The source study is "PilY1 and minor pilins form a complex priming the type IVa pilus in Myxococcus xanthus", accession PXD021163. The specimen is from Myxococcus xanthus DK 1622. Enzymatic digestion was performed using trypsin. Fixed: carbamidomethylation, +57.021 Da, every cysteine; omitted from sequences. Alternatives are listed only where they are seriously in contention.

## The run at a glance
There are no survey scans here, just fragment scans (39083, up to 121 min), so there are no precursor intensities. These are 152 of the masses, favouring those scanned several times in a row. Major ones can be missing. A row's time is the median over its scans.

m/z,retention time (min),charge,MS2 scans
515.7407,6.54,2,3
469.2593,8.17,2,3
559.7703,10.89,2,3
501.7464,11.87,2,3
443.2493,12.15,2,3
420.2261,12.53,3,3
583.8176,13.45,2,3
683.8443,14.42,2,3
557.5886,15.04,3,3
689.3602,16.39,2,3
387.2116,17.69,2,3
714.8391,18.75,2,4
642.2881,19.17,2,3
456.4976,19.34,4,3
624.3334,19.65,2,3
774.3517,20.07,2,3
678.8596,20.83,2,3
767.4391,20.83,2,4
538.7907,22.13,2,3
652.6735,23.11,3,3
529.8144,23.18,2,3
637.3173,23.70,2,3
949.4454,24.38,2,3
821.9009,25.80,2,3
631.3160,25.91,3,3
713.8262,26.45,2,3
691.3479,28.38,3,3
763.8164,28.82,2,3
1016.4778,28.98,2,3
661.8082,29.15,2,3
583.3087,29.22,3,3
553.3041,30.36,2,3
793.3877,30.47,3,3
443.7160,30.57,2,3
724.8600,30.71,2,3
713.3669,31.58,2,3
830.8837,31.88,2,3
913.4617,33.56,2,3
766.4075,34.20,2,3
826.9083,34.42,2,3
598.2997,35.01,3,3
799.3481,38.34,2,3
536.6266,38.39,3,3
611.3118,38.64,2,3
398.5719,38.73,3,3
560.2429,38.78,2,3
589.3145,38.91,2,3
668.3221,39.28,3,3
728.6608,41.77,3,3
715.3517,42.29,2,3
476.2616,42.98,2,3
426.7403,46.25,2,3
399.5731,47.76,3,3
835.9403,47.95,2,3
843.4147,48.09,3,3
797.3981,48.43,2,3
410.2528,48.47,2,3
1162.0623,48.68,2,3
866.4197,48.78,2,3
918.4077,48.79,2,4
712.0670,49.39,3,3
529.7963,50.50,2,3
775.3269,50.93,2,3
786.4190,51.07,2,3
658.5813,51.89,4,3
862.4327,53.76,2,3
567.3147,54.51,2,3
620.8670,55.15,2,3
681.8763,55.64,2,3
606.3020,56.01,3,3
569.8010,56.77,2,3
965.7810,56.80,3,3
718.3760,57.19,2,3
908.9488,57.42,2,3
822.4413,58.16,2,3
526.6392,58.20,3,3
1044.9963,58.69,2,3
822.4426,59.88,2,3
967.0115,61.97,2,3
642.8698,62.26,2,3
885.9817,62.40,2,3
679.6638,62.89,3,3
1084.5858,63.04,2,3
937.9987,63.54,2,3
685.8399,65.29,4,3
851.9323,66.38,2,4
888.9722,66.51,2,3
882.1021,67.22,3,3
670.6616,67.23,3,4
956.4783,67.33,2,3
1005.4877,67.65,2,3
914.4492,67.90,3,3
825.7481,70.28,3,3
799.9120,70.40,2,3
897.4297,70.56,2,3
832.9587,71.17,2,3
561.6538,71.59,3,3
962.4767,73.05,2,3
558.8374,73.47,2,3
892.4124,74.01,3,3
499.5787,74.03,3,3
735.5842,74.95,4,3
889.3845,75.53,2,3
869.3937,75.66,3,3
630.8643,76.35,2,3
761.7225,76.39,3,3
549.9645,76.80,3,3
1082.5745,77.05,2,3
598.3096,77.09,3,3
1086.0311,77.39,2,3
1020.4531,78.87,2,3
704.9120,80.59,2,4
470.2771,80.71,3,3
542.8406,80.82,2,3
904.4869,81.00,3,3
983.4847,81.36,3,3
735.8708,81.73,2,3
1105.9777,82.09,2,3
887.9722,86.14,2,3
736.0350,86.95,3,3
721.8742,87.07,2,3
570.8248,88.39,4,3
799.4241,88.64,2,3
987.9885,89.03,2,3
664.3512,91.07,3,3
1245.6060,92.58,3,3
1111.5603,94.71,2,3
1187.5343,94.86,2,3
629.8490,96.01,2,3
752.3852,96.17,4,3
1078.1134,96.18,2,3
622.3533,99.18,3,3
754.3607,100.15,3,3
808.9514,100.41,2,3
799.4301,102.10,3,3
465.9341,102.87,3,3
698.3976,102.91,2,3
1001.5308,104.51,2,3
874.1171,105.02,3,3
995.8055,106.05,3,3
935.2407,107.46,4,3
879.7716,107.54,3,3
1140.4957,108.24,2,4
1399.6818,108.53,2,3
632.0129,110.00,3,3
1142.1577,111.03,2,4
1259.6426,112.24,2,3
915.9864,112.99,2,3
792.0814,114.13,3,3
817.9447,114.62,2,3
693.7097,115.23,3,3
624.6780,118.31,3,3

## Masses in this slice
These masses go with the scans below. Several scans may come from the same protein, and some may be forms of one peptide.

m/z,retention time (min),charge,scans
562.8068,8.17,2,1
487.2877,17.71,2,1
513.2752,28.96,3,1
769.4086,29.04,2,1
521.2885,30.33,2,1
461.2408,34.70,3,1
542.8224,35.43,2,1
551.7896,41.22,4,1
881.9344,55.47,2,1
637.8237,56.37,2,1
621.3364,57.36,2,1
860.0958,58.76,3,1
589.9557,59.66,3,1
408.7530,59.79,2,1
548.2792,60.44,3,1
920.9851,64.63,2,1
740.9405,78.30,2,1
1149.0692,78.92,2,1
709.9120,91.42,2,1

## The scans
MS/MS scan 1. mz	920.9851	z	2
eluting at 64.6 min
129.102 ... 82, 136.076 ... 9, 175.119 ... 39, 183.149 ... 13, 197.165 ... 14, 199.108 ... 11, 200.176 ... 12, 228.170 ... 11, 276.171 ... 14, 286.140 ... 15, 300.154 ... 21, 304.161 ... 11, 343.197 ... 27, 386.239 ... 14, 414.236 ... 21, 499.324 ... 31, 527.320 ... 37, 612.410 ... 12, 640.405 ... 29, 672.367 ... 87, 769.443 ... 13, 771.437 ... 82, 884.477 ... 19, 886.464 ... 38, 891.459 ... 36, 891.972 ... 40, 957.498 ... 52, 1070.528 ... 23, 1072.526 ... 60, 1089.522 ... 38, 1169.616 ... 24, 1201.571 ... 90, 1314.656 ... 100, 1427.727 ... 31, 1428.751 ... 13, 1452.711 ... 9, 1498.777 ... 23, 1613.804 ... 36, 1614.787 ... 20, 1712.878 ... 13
Possible identities:
#1 KVDALLEDADVPSALER | 0.99
Source protein: GNAT family N-acetyltransferase (MXAN_6093, Q1CZE5)
Peak identities: 175.119 y1 | 200.176 a2 | 228.170 b2 | 286.140 internal-VDA | 300.154 internal-DAL | 304.161 y2 | 343.197 b3 | 386.239 a4 | 414.236 b4 | 499.324 a5 | 527.320 b5 | 612.410 a6 | 640.405 b6 | 672.367 y6 | 769.443 b7 | 771.437 y7 | 884.477 b8 | 886.464 y8 | 957.498 y9 | 1070.528 b10 | 1072.526 y10 | 1169.616 b11 | 1201.571 y11 | 1314.656 y12 | 1427.727 y13 | 1498.777 y14 | 1613.804 y15 | 1712.878 y16

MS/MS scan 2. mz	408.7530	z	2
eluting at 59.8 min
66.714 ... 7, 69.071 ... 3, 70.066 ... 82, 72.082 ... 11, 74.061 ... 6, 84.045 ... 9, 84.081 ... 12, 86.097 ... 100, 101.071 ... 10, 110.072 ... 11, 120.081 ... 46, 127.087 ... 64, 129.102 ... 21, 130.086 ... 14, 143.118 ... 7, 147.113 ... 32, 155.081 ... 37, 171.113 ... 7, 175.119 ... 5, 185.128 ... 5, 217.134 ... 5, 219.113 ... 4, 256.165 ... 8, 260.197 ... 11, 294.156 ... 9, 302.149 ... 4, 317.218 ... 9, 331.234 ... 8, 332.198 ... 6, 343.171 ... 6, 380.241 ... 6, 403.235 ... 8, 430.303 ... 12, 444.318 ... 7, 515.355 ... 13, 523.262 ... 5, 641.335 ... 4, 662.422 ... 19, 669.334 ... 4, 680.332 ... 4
Possible identities:
#1 GPFALALK | 0.99
Source protein: 1-acyl-sn-glycerol-3-phosphate acyltransferase (MXAN_3330, Q1D744)
Peak identities: 70.066 Imm-P | 84.081 Imm-K-NH3 | 86.097 Imm-L/I | 120.081 Imm-F | 127.087 a2 | 129.102 y1-H2O | 130.086 y1-NH3 | 147.113 y1 | 155.081 b2 | 185.128 internal-AL | 219.113 internal-FA | 256.165 internal-ALA | 260.197 y2 | 302.149 b3 | 331.234 y3 | 332.198 internal-FAL | 380.241 y7++ | 403.235 internal-FALA | 444.318 y4 | 515.355 y5 | 662.422 y6
Probably co-isolated: GVHLGDTILGIK/3 at m/z 408.24, with 294.156 b3 | 317.218 y3 | 430.303 y4 | 680.332 b7

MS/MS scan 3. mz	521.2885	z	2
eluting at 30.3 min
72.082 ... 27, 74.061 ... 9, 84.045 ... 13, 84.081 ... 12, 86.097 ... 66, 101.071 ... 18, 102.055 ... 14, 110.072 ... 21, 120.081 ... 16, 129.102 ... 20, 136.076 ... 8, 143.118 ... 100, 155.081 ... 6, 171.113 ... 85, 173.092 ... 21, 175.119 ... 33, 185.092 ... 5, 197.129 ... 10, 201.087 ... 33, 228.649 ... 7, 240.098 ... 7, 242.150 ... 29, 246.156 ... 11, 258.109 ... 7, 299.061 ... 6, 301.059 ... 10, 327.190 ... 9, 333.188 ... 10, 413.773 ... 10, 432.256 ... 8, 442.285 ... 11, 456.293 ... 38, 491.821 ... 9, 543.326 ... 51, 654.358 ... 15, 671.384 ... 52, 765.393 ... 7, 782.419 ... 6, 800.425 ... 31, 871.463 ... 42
Possible identities:
#1 GLAEQSPLAR | 0.99
Source protein: Shikimate kinase (MXAN_2219, Q1DA83)
Peak identities: 84.045 Imm-E-H2O | 86.097 Imm-L/I | 101.071 Imm-Q | 102.055 Imm-E | 143.118 a2 | 171.113 b2 | 173.092 internal-AE-CO | 175.119 y1 | 185.092 internal-SP | 201.087 internal-AE | 240.098 internal-EQ-H2O | 242.150 b3 | 246.156 y2 | 258.109 internal-EQ | 327.190 y6-H2O++ | 456.293 y4 | 543.326 y5 | 654.358 y6-NH3 | 671.384 y6 | 782.419 y7-H2O | 800.425 y7 | 871.463 y8

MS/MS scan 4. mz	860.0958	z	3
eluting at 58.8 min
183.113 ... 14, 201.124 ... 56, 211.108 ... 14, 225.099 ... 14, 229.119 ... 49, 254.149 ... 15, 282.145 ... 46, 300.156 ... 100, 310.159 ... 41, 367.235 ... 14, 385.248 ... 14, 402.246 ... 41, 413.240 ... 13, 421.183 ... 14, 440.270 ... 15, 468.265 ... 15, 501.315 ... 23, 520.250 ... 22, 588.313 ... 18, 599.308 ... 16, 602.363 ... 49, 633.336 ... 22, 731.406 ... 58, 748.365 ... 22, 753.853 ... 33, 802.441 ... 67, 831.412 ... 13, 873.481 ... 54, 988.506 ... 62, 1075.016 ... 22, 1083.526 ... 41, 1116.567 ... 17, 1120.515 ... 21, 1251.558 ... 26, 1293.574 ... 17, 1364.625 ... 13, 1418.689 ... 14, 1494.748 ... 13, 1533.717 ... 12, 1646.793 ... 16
Possible identities:
#1 EVALPEGHVLDTSNQDAAETVGAVR | 0.99
Source protein: Shikimate kinase (MXAN_2219, Q1DA83)
Peak identities: 201.124 a2 | 211.108 b2-H2O | 229.119 b2 | 282.145 b3-H2O | 300.156 b3 | 385.248 a4 | 402.246 y4 | 413.240 b4 | 421.183 internal-PEGH | 501.315 y5 | 520.250 internal-PEGHV | 602.363 y6 | 633.336 internal-PEGHVL | 731.406 y7 | 802.441 y8 | 873.481 y9 | 988.506 y10 | 1075.016 y21-NH3++ | 1083.526 y21++ | 1116.567 y11 | 1418.689 y14 | 1533.717 y15 | 1646.793 y16

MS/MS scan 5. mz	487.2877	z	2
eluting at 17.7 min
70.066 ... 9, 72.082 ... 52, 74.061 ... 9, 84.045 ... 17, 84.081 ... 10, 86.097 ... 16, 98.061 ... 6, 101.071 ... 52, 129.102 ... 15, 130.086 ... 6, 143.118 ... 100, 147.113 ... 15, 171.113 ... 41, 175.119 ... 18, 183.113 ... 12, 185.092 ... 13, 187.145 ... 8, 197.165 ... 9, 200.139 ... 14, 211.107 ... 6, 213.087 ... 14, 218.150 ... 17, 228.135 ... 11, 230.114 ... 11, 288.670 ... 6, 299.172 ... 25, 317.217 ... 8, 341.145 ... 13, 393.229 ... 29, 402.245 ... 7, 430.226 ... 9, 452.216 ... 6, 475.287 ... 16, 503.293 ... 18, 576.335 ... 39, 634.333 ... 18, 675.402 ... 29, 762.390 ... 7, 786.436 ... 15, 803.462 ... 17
Possible identities:
#1 AVQVTGTVAK | 0.99
Source protein: RNA methyltransferase, TrmH family, group 3 (MXAN_3063, Q1D7V2)
Peak identities: 72.082 Imm-V | 74.061 Imm-T | 84.045 Imm-Q-NH3 | 84.081 Imm-K-NH3 | 101.071 Imm-Q | 129.102 y1-H2O | 130.086 y1-NH3 | 143.118 a2 | 147.113 y1 | 171.113 b2 | 200.139 y2-H2O | 218.150 y2 | 228.135 internal-VQ | 288.670 y6++ | 299.172 b3 | 317.217 y3 | 393.229 y8-H2O++ | 475.287 y5 | 576.335 y6 | 675.402 y7 | 786.436 y8-NH3 | 803.462 y8

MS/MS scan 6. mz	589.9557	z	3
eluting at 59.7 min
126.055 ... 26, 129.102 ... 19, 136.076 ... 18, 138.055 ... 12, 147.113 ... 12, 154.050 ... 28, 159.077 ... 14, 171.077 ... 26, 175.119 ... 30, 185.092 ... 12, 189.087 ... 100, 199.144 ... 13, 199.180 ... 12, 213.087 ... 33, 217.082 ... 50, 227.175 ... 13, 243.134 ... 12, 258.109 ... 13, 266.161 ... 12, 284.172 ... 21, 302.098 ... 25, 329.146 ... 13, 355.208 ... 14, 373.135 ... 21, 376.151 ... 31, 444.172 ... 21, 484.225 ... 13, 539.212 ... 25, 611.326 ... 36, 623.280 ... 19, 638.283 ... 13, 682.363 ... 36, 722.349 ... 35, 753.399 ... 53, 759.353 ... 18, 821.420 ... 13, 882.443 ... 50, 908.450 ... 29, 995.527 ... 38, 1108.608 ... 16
Possible identities:
#1 SEDDAAALLEAAGAQAHK | 0.99
Source protein: GNAT family N-acetyltransferase (MXAN_6093, Q1CZE5)
Peak identities: 129.102 y1-H2O | 147.113 y1 | 189.087 a2 | 199.180 internal-LL-CO | 217.082 b2 | 227.175 internal-LL | 243.134 internal-LE | 258.109 internal-DAA | 266.161 y2-H2O | 284.172 y2 | 302.098 internal-DDA | 329.146 internal-DAAA | 355.208 y3 | 373.135 internal-DDAA | 611.326 y6 | 682.363 y7 | 753.399 y8 | 882.443 y9 | 995.527 y10 | 1108.608 y11
Probably co-isolated: SALSVVSEMTR/2 at m/z 590.31, with 159.077 b2 | 175.119 y1 | 623.280 y5 | 722.349 y6 | 821.420 y7 | 908.450 y8

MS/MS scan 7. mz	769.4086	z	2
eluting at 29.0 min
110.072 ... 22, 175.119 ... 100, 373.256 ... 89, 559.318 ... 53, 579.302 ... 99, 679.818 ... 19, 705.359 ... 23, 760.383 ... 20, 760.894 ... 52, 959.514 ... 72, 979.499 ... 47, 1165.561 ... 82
Possible identities:
#1 RVHADALTDADVVR | 0.90
Source protein: Shikimate kinase (MXAN_2219, Q1DA83)
Peak identities: 110.072 Imm-H | 175.119 y1 | 373.256 y3 | 559.318 y5 | 579.302 b5 | 760.894 precursor-NH3++ | 959.514 y9 | 979.499 b9 | 1165.561 b11

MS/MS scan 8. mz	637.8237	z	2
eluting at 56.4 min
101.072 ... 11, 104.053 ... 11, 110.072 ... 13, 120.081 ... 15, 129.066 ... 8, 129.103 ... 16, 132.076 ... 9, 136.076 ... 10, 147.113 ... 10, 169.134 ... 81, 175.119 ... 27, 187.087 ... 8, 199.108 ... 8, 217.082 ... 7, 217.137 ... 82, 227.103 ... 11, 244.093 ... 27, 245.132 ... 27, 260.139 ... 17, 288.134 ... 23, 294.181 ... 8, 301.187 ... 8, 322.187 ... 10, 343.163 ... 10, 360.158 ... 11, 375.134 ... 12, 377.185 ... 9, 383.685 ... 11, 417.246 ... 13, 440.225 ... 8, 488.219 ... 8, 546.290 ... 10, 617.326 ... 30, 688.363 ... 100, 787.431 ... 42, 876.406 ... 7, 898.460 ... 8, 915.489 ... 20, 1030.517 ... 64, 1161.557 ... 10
Possible identities:
#1 LMDQVAAELER | 0.99
Source protein: GNAT family N-acetyltransferase (MXAN_6093, Q1CZE5)
Peak identities: 101.072 Imm-Q | 104.053 Imm-M | 175.119 y1 | 217.137 a2 | 244.093 internal-DQ | 245.132 b2 | 343.163 internal-DQV | 360.158 b3 | 375.134 internal-MDQ | 417.246 y3 | 488.219 b4 | 546.290 y4 | 617.326 y5 | 688.363 y6 | 787.431 y7 | 898.460 y8-NH3 | 915.489 y8 | 1030.517 y9 | 1161.557 y10

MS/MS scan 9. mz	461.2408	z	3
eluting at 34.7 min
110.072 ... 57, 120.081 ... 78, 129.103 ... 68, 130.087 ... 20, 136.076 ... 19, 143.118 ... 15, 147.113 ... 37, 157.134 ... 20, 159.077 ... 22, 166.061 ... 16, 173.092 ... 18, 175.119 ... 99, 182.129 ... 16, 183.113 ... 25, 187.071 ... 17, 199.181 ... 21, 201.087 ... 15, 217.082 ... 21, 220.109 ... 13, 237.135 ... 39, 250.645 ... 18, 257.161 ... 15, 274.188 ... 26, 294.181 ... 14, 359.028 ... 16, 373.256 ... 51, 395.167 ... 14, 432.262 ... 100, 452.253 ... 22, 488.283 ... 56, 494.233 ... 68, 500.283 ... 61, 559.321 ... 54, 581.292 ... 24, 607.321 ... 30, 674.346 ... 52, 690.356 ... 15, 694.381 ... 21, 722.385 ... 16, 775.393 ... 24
Against scan 7, the neutral mass is about 156.10 Da lighter. Recurring here: that scan's y1, y3 and y5.
Possible identities:
#1 VHADALTDADVVR | 0.99
Source protein: Shikimate kinase (MXAN_2219, Q1DA83)
Peak identities: 110.072 Imm-H | 159.077 internal-AD-CO | 175.119 y1 | 187.071 internal-AD | 217.082 internal-TD | 237.135 b2 | 257.161 y2-NH3 | 274.188 y2 | 373.256 y3 | 395.167 internal-HADA | 488.283 y4 | 494.233 b5 | 559.321 y5 | 607.321 b6 | 674.346 y6 | 690.356 b7-H2O | 775.393 y7

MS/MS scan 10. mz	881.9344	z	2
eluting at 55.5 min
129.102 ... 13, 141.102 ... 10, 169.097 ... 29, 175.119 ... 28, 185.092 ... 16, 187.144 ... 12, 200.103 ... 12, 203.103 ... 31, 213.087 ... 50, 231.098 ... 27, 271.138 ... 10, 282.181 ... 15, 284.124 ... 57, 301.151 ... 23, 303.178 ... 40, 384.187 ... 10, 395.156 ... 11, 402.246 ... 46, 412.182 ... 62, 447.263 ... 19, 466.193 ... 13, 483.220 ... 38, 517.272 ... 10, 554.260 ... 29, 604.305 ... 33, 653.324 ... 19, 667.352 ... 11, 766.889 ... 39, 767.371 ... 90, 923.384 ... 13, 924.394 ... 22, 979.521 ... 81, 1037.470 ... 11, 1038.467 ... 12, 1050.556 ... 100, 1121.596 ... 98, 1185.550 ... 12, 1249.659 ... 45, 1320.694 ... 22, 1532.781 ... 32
Possible identities:
#1 TEPDAQAAVLYSDVGAR | 0.99
Source protein: GNAT family N-acetyltransferase (MXAN_6093, Q1CZE5)
Peak identities: 175.119 y1 | 200.103 internal-AQ | 203.103 a2 | 213.087 b2-H2O | 231.098 b2 | 271.138 internal-AQA | 284.124 internal-PDA | 303.178 y3 | 402.246 y4 | 412.182 internal-PDAQ | 447.263 internal-AVLY | 483.220 internal-PDAQA | 517.272 y5 | 554.260 internal-PDAQAA | 604.305 y6 | 766.889 y15++ | 767.371 y7 | 979.521 y9 | 1050.556 y10 | 1121.596 y11 | 1249.659 y12 | 1320.694 y13 | 1532.781 y15

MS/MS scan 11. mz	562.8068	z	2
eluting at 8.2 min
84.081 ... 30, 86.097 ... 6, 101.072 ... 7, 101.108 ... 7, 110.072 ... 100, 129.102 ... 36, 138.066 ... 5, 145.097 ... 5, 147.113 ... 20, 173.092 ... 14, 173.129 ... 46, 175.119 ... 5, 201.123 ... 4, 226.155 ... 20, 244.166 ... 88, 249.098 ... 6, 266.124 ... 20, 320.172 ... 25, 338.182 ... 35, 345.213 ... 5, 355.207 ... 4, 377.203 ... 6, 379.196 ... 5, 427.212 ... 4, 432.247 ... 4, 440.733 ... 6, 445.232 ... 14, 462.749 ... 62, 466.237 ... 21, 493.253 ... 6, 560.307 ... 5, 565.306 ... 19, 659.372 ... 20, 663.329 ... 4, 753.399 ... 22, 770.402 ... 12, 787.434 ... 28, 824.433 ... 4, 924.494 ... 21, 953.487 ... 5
Possible identities:
#1 SLHQVQSTPK | 0.99
Source protein: Heme exporter protein C (ccmC, Q1D7B8)
Peak identities: 84.081 Imm-K-NH3 | 86.097 Imm-L/I | 101.072 Imm-Q | 101.108 Imm-K | 110.072 Imm-H | 129.102 y1-H2O | 147.113 y1 | 173.129 a2 | 201.123 b2 | 226.155 y2-H2O | 244.166 y2 | 266.124 internal-HQ | 320.172 b3-H2O | 338.182 b3 | 345.213 y3 | 432.247 y4 | 462.749 y8++ | 466.237 b4 | 493.253 internal-HQVQ | 560.307 y5 | 565.306 b5 | 659.372 y6 | 770.402 y7-NH3 | 787.434 y7 | 924.494 y8

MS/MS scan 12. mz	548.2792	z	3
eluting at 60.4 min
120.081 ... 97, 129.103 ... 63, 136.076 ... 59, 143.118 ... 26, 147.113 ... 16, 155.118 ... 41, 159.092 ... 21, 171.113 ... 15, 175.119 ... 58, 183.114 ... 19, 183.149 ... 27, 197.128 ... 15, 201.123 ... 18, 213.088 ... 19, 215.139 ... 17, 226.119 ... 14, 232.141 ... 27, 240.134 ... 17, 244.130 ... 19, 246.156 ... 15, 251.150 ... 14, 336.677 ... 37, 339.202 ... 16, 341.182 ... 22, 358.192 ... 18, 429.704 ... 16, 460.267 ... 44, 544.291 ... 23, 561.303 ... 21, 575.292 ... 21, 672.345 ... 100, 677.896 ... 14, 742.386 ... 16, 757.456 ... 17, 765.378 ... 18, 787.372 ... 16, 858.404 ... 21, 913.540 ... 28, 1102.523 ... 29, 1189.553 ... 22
Possible identities: unassigned

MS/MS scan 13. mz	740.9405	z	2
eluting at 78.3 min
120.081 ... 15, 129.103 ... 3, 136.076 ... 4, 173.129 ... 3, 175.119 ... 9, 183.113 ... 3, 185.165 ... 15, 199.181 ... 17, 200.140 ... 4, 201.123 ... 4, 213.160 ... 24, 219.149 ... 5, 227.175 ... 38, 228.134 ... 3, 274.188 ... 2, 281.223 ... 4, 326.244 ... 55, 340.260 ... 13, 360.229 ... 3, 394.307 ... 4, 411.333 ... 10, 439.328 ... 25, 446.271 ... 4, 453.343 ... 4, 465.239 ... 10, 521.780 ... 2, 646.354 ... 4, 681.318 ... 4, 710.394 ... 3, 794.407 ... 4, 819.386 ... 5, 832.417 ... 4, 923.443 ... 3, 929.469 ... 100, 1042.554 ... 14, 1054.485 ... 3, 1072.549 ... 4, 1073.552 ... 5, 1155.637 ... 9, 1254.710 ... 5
Possible identities:
#1 LIVLLPGEAETVAR | 0.99
Source protein: Shikimate kinase (MXAN_2219, Q1DA83)
Peak identities: 175.119 y1 | 185.165 internal-IV-CO | 199.181 a2 | 213.160 internal-IV | 227.175 b2 | 326.244 b3 | 411.333 a4 | 439.328 b4 | 446.271 y4 | 465.239 y9++ | 521.780 y10++ | 646.354 y6 | 832.417 y8 | 929.469 y9 | 1042.554 y10 | 1155.637 y11 | 1254.710 y12
Probably co-isolated: LSLNMELGFASGDK/2 at m/z 741.37, with 201.123 b2 | 681.318 y7 | 794.407 y8 | 923.443 y9 | 1054.485 y10

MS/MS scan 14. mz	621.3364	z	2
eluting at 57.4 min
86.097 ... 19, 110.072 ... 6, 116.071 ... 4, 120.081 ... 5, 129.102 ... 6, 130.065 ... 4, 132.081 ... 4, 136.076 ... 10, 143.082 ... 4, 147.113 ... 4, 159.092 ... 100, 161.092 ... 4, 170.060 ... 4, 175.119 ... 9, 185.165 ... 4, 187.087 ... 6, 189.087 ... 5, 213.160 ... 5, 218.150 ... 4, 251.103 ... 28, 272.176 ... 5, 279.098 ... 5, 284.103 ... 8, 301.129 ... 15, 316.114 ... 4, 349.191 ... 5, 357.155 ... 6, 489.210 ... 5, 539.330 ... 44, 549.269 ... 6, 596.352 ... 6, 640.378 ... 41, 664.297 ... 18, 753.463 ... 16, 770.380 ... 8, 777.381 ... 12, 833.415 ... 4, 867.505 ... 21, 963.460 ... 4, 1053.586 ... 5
Possible identities:
#1 STWNITPGPIR | 0.99
Source protein: 1-acyl-sn-glycerol-3-phosphate acyltransferase (MXAN_3330, Q1D744)
Peak identities: 86.097 Imm-L/I | 159.092 Imm-W | 161.092 a2 | 175.119 y1 | 189.087 b2 | 301.129 internal-WN | 357.155 b3-H2O | 489.210 b4 | 539.330 y5 | 640.378 y6 | 753.463 y7 | 867.505 y8 | 1053.586 y9

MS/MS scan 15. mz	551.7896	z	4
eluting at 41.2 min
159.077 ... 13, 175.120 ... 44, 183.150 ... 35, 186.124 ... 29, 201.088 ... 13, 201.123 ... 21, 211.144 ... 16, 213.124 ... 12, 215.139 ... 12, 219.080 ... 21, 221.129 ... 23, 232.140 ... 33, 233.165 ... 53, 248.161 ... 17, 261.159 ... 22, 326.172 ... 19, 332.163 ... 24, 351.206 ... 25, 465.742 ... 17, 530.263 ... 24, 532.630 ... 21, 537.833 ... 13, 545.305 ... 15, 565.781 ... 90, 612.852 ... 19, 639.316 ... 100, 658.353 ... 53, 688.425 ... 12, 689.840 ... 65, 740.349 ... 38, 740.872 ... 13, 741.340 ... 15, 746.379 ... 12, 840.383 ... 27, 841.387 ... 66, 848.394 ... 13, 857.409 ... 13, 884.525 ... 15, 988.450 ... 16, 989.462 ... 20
Possible identities:
#1 IGKPIDTTTFAENDREGLAR | 0.99
Source protein: 1-acyl-sn-glycerol-3-phosphate acyltransferase (MXAN_3330, Q1D744)
Peak identities: 175.120 y1 | 326.172 internal-PID | 351.206 y6++ | 465.742 y8++ | 530.263 y9++ | 545.305 y5 | 565.781 y10++ | 639.316 y11++ | 689.840 y12++ | 848.394 y15++

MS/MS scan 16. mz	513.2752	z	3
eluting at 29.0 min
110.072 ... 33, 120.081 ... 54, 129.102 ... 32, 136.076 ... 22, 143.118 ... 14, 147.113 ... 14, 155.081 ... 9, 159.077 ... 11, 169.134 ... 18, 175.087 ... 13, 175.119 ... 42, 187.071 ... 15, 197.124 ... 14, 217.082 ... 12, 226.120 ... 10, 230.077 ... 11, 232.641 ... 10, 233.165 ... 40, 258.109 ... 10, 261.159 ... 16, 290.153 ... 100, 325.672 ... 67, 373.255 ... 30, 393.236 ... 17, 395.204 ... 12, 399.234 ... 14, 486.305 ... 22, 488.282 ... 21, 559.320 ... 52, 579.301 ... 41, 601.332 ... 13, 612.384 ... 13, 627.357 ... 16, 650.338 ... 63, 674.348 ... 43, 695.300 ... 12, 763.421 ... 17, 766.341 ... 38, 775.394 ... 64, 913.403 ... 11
Same neutral mass as scan 7, in a different charge state and at about the same time. The peaks in common include that scan's b5, y1, y3 and y5.
Possible identities:
#1 RVHADALTDADVVR | 0.99
Source protein: Shikimate kinase (MXAN_2219, Q1DA83)
Peak identities: 110.072 Imm-H | 120.081 b2-NH3++ | 159.077 internal-AD-CO | 175.119 y1 | 187.071 internal-AD | 197.124 b3++ | 217.082 internal-TD | 232.641 b4++ | 258.109 internal-ADA | 290.153 b5++ | 325.672 b6++ | 373.255 y3 | 393.236 b3 | 488.282 y4 | 559.320 y5 | 579.301 b5 | 650.338 b6 | 674.348 y6 | 763.421 b7 | 775.394 y7

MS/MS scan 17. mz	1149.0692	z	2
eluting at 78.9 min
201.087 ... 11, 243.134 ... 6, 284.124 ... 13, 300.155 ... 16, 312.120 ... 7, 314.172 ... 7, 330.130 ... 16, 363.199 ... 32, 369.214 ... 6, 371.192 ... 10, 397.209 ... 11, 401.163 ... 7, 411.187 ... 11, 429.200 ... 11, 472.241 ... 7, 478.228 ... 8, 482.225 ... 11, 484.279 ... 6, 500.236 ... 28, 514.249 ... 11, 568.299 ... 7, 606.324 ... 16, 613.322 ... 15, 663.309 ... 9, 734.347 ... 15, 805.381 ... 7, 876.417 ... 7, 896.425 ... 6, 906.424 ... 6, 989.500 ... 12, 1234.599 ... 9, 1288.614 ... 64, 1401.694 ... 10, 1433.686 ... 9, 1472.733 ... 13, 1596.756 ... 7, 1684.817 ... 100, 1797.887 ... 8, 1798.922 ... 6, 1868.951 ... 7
Possible identities:
#1 EAEVALPDALPSDLAAAGGAN[+0.9840]STR | 0.99
Source protein: Heme exporter protein C (ccmC, Q1D7B8)
Peak identities: 201.087 b2 | 284.124 internal-PDA | 300.155 internal-AEV | 312.120 b3-H2O | 330.130 b3 | 363.199 y3 | 369.214 internal-ALPS | 371.192 internal-AEVA | 397.209 internal-ALPD | 411.187 b4-H2O | 429.200 b4 | 472.241 a5 | 478.228 y4 | 482.225 b5-H2O | 500.236 b5 | 613.322 b6 | 663.309 y7 | 734.347 y8 | 805.381 y9 | 876.417 y10 | 896.425 b9 | 989.500 y11 | 1288.614 y14 | 1401.694 y15 | 1472.733 y16 | 1684.817 y18 | 1797.887 y19 | 1868.951 y20

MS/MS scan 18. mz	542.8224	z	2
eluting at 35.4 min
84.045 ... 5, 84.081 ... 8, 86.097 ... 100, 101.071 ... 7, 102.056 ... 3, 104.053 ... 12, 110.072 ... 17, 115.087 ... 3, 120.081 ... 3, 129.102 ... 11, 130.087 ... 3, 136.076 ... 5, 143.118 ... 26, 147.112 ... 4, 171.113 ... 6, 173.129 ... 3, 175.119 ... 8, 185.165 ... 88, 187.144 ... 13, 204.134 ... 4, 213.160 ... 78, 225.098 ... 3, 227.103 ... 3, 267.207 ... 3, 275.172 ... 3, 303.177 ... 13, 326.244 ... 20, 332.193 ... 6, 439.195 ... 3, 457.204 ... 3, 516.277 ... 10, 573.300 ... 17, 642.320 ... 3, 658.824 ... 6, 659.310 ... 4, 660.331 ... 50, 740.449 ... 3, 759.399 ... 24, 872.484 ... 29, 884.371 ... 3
Possible identities:
#1 IVLVSGPSGAGK | 0.99
Source protein: Shikimate kinase (MXAN_2219, Q1DA83)
Peak identities: 84.081 Imm-K-NH3 | 86.097 Imm-L/I | 129.102 y1-H2O | 130.087 y1-NH3 | 147.112 y1 | 185.165 a2 | 204.134 y2 | 213.160 b2 | 275.172 y3 | 326.244 b3 | 332.193 y4 | 516.277 y6 | 573.300 y7 | 642.320 y8-H2O | 660.331 y8 | 759.399 y9 | 872.484 y10

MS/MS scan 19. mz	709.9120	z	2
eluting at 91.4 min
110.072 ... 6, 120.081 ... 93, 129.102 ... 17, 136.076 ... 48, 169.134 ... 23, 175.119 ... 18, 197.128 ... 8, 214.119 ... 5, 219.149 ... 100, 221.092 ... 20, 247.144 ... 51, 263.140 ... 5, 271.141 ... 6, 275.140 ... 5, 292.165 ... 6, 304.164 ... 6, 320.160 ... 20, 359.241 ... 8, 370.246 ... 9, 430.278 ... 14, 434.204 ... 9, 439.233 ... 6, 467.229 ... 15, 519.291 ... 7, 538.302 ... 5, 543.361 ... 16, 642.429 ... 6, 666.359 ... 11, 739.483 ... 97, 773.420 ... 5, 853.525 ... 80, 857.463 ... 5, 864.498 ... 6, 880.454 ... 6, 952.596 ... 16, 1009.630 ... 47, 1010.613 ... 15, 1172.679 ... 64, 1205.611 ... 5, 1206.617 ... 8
Possible identities:
#1 FVYGVNPVLAALR | 0.99
Source protein: RNA methyltransferase, TrmH family, group 3 (MXAN_3063, Q1D7V2)
Peak identities: 120.081 Imm-F | 136.076 Imm-Y | 169.134 internal-PV-CO | 175.119 y1 | 197.128 internal-PV | 214.119 internal-VN | 219.149 a2 | 221.092 internal-YG | 247.144 b2 | 263.140 internal-VY | 271.141 internal-GVN | 320.160 internal-VYG | 359.241 y3 | 370.246 y7++ | 430.278 y4 | 434.204 internal-YGVN | 439.233 a4 | 467.229 b4 | 543.361 y5 | 642.429 y6 | 739.483 y7 | 853.525 y8 | 952.596 y9 | 1172.679 y11

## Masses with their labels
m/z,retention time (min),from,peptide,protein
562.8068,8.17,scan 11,SLHQVQSTPK,ccmC
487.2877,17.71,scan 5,AVQVTGTVAK,"RNA methyltransferase, TrmH family, group 3 (Q1D7V2)"
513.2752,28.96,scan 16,RVHADALTDADVVR,Shikimate kinase (Q1DA83)
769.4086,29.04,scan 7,RVHADALTDADVVR,Shikimate kinase (Q1DA83)
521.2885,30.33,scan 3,GLAEQSPLAR,Shikimate kinase (Q1DA83)
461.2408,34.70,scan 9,VHADALTDADVVR,Shikimate kinase (Q1DA83)
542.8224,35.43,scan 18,IVLVSGPSGAGK,Shikimate kinase (Q1DA83)
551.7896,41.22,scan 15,IGKPIDTTTFAENDREGLAR,1-acyl-sn-glycerol-3-phosphate acyltransferase (Q1D744)
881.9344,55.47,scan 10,TEPDAQAAVLYSDVGAR,GNAT family N-acetyltransferase (Q1CZE5)
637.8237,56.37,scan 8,LMDQVAAELER,GNAT family N-acetyltransferase (Q1CZE5)
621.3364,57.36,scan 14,STWNITPGPIR,1-acyl-sn-glycerol-3-phosphate acyltransferase (Q1D744)
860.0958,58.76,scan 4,EVALPEGHVLDTSNQDAAETVGAVR,Shikimate kinase (Q1DA83)
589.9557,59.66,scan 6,SEDDAAALLEAAGAQAHK,GNAT family N-acetyltransferase (Q1CZE5)
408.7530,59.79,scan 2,GPFALALK,1-acyl-sn-glycerol-3-phosphate acyltransferase (Q1D744)
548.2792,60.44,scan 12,unassigned,-
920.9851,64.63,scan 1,KVDALLEDADVPSALER,GNAT family N-acetyltransferase (Q1CZE5)
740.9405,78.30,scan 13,LIVLLPGEAETVAR,Shikimate kinase (Q1DA83)
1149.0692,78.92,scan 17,EAEVALPDALPSDLAAAGGAN[+0.9840]STR,ccmC
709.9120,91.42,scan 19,FVYGVNPVLAALR,"RNA methyltransferase, TrmH family, group 3 (Q1D7V2)"

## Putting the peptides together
- Scans 1, 6, 8 and 10: 4 peptides of GNAT family N-acetyltransferase (MXAN_6093, Q1CZE5). These scans cover residues 155-182, 209-225 and 293-310 of its 367 residues.
- Scans 2, 14 and 15: 3 peptides of 1-acyl-sn-glycerol-3-phosphate acyltransferase (MXAN_3330, Q1D744). These scans cover residues 162-169, 189-199 and 202-221 of its 264 residues.
- Scans 3, 4, 7, 9, 13, 16 and 18: 6 peptides of Shikimate kinase (MXAN_2219, Q1DA83). These scans cover residues 6-17, 23-32, 109-122, 126-139 and 147-171 of its 184 residues.
- Scans 5 and 19: 2 peptides of RNA methyltransferase, TrmH family, group 3 (MXAN_3063, Q1D7V2). These scans cover residues 36-48 and 165-174 of its 282 residues.
- Scans 11 and 17: 2 peptides of Heme exporter protein C (ccmC, Q1D7B8). These scans cover residues 166-175 and 212-235 of its 237 residues.